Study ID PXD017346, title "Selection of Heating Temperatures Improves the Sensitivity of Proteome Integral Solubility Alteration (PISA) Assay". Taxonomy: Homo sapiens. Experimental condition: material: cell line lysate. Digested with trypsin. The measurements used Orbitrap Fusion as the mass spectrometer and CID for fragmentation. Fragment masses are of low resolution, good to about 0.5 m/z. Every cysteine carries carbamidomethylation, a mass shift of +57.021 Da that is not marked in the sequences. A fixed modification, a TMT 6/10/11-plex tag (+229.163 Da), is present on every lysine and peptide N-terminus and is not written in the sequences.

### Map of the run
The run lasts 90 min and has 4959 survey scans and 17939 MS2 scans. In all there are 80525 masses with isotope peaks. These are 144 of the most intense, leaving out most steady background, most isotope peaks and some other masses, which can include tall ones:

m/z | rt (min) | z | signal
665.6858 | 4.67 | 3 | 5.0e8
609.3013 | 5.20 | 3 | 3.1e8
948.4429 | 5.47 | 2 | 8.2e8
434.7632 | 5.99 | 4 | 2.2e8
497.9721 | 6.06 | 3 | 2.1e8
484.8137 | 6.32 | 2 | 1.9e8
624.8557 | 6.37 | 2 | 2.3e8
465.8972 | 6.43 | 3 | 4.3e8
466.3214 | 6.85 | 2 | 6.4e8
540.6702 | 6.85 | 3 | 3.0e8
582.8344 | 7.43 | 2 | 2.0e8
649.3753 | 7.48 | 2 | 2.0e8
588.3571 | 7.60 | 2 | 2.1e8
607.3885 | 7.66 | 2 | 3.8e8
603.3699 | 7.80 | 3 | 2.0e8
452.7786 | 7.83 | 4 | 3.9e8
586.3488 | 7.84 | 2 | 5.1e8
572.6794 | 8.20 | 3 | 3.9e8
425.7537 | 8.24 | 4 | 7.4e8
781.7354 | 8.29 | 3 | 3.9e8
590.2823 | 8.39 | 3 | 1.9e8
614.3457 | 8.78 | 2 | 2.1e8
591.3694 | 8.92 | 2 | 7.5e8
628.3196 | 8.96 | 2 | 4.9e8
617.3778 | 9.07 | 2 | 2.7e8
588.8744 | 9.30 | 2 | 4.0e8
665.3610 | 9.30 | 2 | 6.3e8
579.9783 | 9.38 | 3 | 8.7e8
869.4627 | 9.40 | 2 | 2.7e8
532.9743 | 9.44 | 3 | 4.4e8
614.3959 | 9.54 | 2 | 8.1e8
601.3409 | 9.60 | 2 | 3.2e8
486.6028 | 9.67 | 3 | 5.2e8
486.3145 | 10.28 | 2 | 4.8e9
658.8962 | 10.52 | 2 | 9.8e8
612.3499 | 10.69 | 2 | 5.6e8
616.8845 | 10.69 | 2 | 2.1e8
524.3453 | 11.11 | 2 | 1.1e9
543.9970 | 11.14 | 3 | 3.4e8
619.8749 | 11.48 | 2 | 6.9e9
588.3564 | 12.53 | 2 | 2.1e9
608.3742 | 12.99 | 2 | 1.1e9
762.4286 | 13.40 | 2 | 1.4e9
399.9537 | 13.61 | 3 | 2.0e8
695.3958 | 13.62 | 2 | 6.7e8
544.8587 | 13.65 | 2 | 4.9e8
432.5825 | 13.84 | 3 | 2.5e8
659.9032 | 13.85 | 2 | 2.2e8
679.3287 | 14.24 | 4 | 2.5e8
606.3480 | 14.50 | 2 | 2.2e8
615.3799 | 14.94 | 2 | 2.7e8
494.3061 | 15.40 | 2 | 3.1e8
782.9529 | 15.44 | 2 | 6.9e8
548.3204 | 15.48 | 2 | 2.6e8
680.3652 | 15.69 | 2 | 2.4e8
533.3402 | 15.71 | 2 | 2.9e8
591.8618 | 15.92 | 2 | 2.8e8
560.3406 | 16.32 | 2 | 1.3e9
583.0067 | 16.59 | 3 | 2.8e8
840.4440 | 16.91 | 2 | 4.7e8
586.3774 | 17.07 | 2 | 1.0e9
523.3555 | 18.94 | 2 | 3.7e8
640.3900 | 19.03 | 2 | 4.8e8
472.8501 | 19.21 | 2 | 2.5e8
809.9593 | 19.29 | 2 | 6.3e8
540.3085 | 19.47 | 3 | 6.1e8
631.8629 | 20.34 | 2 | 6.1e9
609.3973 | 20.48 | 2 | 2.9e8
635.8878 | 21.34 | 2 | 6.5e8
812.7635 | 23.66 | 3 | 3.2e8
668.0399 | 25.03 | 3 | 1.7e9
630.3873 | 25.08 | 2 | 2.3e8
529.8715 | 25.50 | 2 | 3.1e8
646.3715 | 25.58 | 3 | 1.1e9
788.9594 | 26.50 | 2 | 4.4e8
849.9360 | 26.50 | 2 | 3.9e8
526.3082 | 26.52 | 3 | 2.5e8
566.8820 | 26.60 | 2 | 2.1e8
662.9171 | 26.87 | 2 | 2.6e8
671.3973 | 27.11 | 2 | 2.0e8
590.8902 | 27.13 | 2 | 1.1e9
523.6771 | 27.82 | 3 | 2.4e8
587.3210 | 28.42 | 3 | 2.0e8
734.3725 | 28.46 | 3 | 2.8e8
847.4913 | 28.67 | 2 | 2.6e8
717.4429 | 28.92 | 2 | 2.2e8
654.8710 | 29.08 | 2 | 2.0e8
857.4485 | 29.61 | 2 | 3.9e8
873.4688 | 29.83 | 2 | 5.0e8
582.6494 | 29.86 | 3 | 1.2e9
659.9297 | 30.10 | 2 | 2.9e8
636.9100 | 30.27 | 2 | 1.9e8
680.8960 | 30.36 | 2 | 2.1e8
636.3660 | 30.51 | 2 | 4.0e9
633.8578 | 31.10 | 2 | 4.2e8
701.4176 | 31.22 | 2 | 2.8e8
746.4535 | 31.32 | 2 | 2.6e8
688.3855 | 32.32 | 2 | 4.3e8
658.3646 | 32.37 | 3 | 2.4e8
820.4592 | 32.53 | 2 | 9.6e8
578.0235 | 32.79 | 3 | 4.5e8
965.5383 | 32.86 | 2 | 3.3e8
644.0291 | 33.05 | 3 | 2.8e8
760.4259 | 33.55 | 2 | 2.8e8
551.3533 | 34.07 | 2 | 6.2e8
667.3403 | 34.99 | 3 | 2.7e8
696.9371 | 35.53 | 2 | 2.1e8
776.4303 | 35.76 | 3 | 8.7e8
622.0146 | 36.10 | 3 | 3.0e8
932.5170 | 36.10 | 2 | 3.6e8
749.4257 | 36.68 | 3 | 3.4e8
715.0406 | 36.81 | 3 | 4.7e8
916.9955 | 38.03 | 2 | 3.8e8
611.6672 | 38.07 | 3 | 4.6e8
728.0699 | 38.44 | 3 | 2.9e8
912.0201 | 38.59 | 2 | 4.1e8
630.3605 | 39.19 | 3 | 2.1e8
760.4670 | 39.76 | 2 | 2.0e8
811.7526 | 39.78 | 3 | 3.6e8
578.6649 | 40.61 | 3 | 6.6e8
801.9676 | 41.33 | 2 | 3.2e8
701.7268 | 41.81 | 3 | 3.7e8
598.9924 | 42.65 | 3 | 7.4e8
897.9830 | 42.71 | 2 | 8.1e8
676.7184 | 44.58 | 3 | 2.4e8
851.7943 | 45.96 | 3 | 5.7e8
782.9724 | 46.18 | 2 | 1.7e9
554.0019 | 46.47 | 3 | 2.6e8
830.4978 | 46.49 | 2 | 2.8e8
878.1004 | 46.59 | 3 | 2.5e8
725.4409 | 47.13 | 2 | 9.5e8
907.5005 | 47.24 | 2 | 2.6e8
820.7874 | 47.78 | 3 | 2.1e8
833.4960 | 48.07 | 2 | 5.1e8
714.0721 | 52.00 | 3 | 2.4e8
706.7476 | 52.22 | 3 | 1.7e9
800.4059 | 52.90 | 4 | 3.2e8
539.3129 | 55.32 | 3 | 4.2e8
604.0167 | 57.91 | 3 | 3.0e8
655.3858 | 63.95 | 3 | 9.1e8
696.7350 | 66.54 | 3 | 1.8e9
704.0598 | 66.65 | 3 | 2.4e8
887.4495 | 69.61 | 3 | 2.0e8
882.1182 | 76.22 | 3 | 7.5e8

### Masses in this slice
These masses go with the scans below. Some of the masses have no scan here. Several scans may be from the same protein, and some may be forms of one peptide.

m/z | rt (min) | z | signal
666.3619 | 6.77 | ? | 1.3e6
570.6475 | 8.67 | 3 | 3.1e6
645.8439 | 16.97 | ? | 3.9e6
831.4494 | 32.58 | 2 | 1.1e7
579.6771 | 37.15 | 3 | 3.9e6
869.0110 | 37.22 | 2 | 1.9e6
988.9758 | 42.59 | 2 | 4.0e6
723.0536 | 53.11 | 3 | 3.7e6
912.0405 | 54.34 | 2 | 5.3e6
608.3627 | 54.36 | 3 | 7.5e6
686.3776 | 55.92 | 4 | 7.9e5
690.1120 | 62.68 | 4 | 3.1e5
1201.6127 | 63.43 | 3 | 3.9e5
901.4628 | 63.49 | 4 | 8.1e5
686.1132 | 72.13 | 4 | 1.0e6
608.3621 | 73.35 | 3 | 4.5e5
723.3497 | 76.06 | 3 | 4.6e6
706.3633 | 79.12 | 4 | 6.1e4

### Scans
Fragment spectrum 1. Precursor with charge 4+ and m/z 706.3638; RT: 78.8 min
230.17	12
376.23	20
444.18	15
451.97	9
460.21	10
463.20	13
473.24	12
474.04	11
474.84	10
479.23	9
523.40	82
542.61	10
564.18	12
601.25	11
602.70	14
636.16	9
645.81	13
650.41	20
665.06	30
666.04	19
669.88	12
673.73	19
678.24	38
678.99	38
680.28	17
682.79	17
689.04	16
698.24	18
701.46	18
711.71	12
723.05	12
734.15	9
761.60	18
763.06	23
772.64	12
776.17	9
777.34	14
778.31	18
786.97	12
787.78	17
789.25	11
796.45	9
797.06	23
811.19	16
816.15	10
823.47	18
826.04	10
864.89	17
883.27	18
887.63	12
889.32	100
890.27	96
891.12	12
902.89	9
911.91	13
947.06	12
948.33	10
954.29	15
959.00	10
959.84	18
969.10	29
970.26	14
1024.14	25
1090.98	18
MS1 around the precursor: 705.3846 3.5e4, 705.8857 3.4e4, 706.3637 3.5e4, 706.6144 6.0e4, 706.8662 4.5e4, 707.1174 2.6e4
Peptide candidates: unassigned

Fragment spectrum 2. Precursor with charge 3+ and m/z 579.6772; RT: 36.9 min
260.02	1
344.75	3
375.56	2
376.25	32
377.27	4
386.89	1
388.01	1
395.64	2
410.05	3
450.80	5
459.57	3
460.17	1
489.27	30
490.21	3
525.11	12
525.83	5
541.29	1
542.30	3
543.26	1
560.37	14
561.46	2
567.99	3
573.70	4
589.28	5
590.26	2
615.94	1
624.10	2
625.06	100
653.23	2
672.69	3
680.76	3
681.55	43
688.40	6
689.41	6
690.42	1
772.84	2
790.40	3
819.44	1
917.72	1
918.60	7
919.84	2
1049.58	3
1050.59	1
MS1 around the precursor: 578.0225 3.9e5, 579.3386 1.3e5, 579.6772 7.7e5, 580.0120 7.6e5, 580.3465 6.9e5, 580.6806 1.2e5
Peptide candidates:
1. AQIFTQMQALK: 0.99
Labelled peaks:
625.06: b9++
681.55: b10++
376.25: y1+
489.27: y2+
560.37: y3+
525.11: y7++ or b7++
918.60: b6+
688.40: y4+
689.41: b4+
450.80: b6-H2O++
573.70: p-H2O+++
377.27: y1+ isotope
1049.58: b7+
490.21: y2+ isotope
542.30: b3+
344.75: y4++
790.40: b5+
561.46: y3+ isotope
690.42: b4+ isotope
543.26: b3+ isotope
1050.59: b7+ isotope
819.44: y5+

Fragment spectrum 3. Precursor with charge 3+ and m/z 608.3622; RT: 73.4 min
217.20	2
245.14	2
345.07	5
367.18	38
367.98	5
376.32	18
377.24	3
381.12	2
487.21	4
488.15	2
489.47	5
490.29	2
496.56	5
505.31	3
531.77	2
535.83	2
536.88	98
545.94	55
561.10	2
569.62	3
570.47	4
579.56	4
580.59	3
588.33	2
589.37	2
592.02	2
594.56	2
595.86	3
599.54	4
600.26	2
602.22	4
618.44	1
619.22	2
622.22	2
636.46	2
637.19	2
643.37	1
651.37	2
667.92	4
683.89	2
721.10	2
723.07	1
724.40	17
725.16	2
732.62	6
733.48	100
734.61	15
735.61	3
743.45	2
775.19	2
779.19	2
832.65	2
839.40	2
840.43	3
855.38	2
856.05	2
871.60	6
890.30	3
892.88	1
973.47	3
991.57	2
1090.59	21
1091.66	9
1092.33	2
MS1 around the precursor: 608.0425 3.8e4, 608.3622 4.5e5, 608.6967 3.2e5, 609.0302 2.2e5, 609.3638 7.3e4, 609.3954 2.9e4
Peptide candidates:
1. DVFLGETVPFIK: 0.99
Labelled peaks:
733.48: y4+
536.88: b8-H2O++
545.94: b8++
367.18: y4++
1090.59: b8+
376.32: y1+
724.40: b11++
734.61: y4+ isotope
1091.66: b8+ isotope
345.07: b1+
489.47: y2+
667.92: b10++
377.24: y1+ isotope
973.47: b7-H2O+
245.14: y2++
594.56: b9++
991.57: b7+
636.46: y3+
490.29: y2+ isotope

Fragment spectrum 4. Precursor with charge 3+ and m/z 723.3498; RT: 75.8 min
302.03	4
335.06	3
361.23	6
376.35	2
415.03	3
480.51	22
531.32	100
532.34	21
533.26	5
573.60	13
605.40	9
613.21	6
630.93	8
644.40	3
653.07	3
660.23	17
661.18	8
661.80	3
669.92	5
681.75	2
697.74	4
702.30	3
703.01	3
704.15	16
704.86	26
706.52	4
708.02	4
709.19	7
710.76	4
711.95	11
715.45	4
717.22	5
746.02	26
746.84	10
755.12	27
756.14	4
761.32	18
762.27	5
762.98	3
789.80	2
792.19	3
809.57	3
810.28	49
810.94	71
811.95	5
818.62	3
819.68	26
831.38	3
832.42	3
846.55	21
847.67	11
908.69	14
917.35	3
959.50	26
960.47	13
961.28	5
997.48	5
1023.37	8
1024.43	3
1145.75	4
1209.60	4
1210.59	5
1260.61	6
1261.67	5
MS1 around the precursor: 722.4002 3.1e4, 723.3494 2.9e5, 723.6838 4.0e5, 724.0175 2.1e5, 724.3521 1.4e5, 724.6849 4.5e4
Peptide candidates:
1. MPWAMIWDFTEPVCR: 0.99
Labelled peaks:
531.32: y4+
810.28: b11-H2O++
755.12: b10++
959.50: b6+
819.68: b11++
746.02: b10-H2O++
480.51: b6++
532.34: y4+ isotope
846.55: b5+
761.32: y6+
660.23: y5+
704.15: b9++
908.69: b13-H2O++ or y7+
960.47: b6+ isotope
573.60: b7++
847.67: b5+ isotope
605.40: y9++
1023.37: y8+
630.93: b8++
661.18: y5+ isotope
1260.61: b8+
361.23: b1+
997.48: b14++
762.27: y6+ isotope
1261.67: b8+ isotope
1145.75: b7+
1209.60: y9+
715.45: b4+
335.06: y2+
661.80: y10++
762.98: y12++
1024.43: y8+ isotope
644.40: b3+

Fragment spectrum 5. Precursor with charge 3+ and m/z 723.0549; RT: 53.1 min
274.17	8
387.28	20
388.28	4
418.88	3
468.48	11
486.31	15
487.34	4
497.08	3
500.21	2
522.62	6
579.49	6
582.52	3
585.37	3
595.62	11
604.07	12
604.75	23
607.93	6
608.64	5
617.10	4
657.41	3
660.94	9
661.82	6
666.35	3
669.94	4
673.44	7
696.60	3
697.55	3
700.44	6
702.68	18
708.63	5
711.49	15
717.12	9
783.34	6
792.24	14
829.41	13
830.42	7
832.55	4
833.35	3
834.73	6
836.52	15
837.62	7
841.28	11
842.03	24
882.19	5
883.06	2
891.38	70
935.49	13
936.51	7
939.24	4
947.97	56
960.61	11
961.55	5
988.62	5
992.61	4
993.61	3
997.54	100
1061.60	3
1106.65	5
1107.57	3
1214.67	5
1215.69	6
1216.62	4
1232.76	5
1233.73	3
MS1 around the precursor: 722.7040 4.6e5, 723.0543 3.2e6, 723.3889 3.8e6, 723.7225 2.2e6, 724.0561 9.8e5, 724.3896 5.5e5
Peptide candidates:
1. LIGCYVGNTMEDVVLVR: 0.99
Labelled peaks:
891.38: b14++
947.97: b15++
604.75: b9++
387.28: y3+
486.31: y4+
836.52: b5+
792.24: b12++
935.49: b6+
829.41: y7+
468.48: b6++
960.61: y8+
841.28: b13++
660.94: b10-H2O++
717.12: p-H2O+++
274.17: y2+
830.42: y7+ isotope
936.51: b6+ isotope
673.44: b4+
837.62: b5+ isotope
700.44: y6+
1106.65: b8+
1232.76: y11+
961.55: y8+ isotope
388.28: y3+ isotope
669.94: b10++
992.61: b7+
487.34: y4+ isotope
585.37: y5+
1107.57: b8+ isotope
1061.60: y9+
993.61: b7+ isotope
1233.73: y11+ isotope
666.35: y12++

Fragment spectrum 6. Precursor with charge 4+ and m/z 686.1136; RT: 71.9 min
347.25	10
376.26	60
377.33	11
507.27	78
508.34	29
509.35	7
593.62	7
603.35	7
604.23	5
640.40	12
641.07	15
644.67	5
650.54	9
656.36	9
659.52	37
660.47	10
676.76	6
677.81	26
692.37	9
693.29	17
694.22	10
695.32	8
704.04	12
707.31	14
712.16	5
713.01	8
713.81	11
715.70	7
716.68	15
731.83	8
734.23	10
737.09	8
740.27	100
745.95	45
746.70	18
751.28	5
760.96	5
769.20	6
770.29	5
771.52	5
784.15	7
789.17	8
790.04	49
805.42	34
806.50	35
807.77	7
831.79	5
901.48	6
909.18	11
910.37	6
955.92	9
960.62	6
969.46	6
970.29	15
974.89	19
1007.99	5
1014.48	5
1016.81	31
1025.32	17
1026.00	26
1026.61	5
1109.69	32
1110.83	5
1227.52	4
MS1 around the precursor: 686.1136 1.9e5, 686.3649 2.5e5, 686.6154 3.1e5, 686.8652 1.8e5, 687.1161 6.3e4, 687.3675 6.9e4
Peptide candidates:
1. FLSDIPSSQILQEEMTWMK: 0.99
Labelled peaks:
507.27: y2+
376.26: y1+
659.52: b10++
805.42: b5+
508.34: y2+ isotope
1026.00: y15++
974.89: b15++
693.29: y3+
704.04: y9-H2O++
909.18: b14++
692.37: b4+
650.54: b10-H2O++
656.36: y8++
713.01: y9++

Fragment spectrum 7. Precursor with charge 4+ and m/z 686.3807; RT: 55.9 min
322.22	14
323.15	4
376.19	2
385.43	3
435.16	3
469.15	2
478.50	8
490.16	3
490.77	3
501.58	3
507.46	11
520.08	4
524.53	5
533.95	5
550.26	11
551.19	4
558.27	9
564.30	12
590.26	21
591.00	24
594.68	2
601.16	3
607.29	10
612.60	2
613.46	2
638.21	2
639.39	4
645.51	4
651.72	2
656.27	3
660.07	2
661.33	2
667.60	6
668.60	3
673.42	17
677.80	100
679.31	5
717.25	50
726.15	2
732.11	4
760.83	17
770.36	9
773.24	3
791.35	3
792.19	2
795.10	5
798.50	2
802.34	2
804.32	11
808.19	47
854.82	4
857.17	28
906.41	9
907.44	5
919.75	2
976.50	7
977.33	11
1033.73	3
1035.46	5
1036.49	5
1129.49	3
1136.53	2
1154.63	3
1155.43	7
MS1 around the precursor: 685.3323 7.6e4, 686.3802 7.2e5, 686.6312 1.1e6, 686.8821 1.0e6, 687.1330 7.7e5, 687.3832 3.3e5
Peptide candidates:
1. AAQLRPISLPGVSSTEDLQDLFR: 0.99
Labelled peaks:
717.25: b12++
590.26: b9++
760.83: b13++
322.22: y2+
550.26: y4+
804.32: b14++
906.41: y7+
976.50: b17++
667.60: b11++
1035.46: y8+
907.44: y7+ isotope
551.19: y4+ isotope
1154.63: b20++
435.16: y3+
1136.53: y9+

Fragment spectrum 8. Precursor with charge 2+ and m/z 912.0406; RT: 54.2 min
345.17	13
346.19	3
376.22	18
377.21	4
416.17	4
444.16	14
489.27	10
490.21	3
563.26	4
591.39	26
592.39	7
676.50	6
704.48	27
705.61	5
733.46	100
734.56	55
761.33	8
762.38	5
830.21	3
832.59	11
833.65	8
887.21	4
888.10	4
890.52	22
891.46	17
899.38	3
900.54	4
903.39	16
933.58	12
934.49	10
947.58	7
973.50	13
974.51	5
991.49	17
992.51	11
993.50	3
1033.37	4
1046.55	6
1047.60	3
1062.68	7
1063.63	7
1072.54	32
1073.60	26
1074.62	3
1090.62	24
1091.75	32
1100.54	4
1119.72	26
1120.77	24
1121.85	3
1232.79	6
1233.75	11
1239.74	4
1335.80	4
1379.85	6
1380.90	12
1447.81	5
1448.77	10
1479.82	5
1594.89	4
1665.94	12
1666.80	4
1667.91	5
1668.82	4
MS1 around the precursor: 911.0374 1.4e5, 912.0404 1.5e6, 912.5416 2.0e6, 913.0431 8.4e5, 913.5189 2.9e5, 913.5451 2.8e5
Same neutral mass as scan 3, at another charge, but 19 min earlier. Shared peaks include that scan's b1+, b7+, b8+, y1+, y2+ and y4+.
Peptide candidates:
1. DVFLGETVPFIK: 0.99
Labelled peaks:
733.46: y4+
734.56: y4+ isotope
1072.54: b8-H2O+
704.48: b4+
1073.60: b8-H2O+ isotope
591.39: b3+
1119.72: y8+
1090.62: b8+
890.52: b6+
376.22: y1+
991.49: b7+
444.16: b2+
345.17: b1+
973.50: b7-H2O+
933.58: y6+
832.59: y5+
992.51: b7+ isotope
489.27: y2+
761.33: b5+
1062.68: y7+
592.39: b3+ isotope
1232.79: y9+
676.50: a4+
1379.85: y10+
705.61: b4+ isotope
1447.81: b11+
377.21: y1+ isotope
416.17: a2+
563.26: a3+
490.21: y2+ isotope

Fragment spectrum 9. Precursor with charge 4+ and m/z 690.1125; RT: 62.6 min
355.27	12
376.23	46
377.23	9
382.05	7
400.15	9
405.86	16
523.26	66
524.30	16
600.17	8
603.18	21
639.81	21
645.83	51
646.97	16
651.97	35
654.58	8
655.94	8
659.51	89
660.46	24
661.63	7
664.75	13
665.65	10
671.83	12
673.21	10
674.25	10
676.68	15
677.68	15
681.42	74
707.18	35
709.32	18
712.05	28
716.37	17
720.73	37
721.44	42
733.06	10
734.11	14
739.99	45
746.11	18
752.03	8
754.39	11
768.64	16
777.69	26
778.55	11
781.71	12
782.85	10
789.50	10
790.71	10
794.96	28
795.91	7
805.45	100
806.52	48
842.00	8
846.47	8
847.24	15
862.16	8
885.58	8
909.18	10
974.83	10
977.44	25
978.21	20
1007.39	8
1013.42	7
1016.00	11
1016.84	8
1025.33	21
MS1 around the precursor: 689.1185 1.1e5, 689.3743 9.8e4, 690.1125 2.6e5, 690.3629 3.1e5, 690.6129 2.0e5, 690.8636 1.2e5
Compared with scan 6, the neutral mass is about 16.00 Da heavier. The peaks in common include that scan's b5+, b10++, b14++ and y1+. Shifted by that mass, divided by the ion's charge: that scan's y2+ to 523.26, y3+ to 709.32, y9++ to 720.73.
Peptide candidates:
1. FLSDIPSSQILQEEMTWM[Oxidation]K: 0.99
Labelled peaks:
805.45: b5+
659.51: b10++
523.26: y2+
806.52: b5+ isotope
376.23: y1+
720.73: y9++
707.18: b11-H2O++
777.69: y10++
977.44: y14++
709.32: y3+
405.86: y4++
524.30: y2+ isotope
355.27: y3++
674.25: b4-H2O+
909.18: b14++
600.17: y7++

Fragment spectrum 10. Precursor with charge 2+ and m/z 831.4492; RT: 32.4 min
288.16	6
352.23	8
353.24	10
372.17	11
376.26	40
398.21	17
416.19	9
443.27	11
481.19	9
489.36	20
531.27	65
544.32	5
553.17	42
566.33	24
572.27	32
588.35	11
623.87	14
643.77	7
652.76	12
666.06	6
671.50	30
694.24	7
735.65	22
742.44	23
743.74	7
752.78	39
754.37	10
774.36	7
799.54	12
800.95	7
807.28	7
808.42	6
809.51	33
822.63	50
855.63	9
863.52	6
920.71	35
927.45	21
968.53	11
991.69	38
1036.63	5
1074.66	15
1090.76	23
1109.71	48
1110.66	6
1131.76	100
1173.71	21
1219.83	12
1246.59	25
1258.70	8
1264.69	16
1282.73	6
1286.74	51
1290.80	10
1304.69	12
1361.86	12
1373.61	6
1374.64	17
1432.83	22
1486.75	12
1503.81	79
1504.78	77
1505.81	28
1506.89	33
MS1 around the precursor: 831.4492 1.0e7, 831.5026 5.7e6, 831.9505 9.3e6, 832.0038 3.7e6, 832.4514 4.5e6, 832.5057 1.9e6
Peptide candidates:
1. WDYLTQVEK with a sodium ion in place of a proton (+21.982 Da); the site is not settled: 0.90
Labelled peaks:
1131.76: y7+
531.27: b2+
1286.74: b8+
822.63: p-H2O++
376.26: y1+
1246.59: y8+
566.33: y7++
623.87: y8++
968.53: y6+
754.37: y4+
416.19: b1+
855.63: y5+
694.24: b3+
807.28: b4+
1036.63: b6+

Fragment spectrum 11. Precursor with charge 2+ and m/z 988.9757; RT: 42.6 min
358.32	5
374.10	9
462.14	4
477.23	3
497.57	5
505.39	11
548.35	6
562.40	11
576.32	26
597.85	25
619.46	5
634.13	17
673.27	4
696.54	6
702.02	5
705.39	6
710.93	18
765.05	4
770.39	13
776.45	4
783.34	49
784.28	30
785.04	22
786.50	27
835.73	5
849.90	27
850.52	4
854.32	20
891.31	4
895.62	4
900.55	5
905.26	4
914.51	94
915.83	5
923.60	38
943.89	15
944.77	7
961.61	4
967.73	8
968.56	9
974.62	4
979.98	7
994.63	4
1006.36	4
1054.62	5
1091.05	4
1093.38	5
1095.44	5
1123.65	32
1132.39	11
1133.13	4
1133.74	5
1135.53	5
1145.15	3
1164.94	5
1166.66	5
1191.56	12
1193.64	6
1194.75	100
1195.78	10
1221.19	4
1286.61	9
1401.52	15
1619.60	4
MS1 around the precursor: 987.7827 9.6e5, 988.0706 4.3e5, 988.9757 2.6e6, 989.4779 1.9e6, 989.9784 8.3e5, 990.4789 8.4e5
Peptide candidates:
1. QFAPIHAEAPEFMEM: 0.99
Labelled peaks:
1194.75: b9+
914.51: b14++
783.34: y6+
923.60: b6+
1123.65: b8+
784.28: y6+ isotope
786.50: b5+
849.90: b13++
576.32: b3+
597.85: b9++
854.32: y7+
710.93: b11++
1401.52: y12+
1191.56: y10+
505.39: b2+
562.40: b8++
1195.78: b9+ isotope
1286.61: y11-H2O+
979.98: p-H2O++
548.35: a3+
358.32: b1+
1166.66: a9+
895.62: a6+
994.63: b7+
477.23: a2+

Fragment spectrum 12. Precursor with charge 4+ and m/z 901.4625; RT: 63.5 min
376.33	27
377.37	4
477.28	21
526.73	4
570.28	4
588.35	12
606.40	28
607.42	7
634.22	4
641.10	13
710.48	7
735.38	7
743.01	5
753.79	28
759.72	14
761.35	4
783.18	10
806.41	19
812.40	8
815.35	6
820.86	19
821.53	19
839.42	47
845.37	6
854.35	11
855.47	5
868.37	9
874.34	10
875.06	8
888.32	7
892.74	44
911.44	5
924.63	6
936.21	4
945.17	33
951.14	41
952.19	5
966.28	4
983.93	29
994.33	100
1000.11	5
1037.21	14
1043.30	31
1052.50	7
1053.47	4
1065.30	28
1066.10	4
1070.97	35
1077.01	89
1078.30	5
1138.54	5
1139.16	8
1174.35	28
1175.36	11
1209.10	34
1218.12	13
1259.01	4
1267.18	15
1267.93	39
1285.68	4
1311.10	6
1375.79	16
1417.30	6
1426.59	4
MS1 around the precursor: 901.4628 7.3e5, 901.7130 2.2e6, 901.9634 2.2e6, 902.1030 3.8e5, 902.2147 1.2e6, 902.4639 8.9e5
Peptide candidates:
1. AAACPDPSLSVWRPDIYFASVSETFETK: 0.99
Labelled peaks:
1070.97: y7+
983.93: b16++ or y6+
1065.30: b17++
606.40: y3+
1174.35: b19++
753.79: y4+
376.33: y1+
477.28: y2+
1267.18: b21++
607.42: y3+ isotope
1311.10: b22++
1078.30: y26+++

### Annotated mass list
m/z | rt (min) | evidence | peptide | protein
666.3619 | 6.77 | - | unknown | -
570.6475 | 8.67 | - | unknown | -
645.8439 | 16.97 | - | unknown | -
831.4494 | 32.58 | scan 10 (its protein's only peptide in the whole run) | WDYLTQVEK plus a sodium ion in place of a proton (+21.982 Da), site not determined | CACYBP (rests on one peptide)
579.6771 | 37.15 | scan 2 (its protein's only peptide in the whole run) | AQIFTQMQALK | POLR3B (rests on one peptide)
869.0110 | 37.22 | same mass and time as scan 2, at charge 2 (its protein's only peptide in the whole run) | AQIFTQMQALK | POLR3B (rests on one peptide)
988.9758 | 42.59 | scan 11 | QFAPIHAEAPEFMEM | ATP5F1B
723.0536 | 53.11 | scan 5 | LIGCYVGNTMEDVVLVR | ETNK1
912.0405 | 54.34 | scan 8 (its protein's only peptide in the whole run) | DVFLGETVPFIK | PDZD8 (rests on one peptide)
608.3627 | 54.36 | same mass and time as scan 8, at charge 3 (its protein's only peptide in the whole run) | DVFLGETVPFIK | PDZD8 (rests on one peptide)
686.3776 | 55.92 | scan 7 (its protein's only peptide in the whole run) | AAQLRPISLPGVSSTEDLQDLFR | EFCAB14 (rests on one peptide)
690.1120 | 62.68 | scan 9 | FLSDIPSSQILQEEMTWM[Oxidation]K | ETNK1
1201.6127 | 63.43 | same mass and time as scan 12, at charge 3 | AAACPDPSLSVWRPDIYFASVSETFETK | POLR1A
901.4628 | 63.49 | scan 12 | AAACPDPSLSVWRPDIYFASVSETFETK | POLR1A
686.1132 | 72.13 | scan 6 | FLSDIPSSQILQEEMTWMK | ETNK1
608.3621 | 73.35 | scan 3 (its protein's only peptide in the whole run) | DVFLGETVPFIK | PDZD8 (rests on one peptide)
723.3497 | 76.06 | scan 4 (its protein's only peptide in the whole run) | MPWAMIWDFTEPVCR | IRF2BP2 (rests on one peptide)
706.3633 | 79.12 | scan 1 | unknown | -

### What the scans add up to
- Scans 5, 6 and 9: 2 peptides of Ethanolamine kinase 1 (ETNK1, Q9HBU6). These scans cover residues 151-167 and 276-294 of its 452 residues.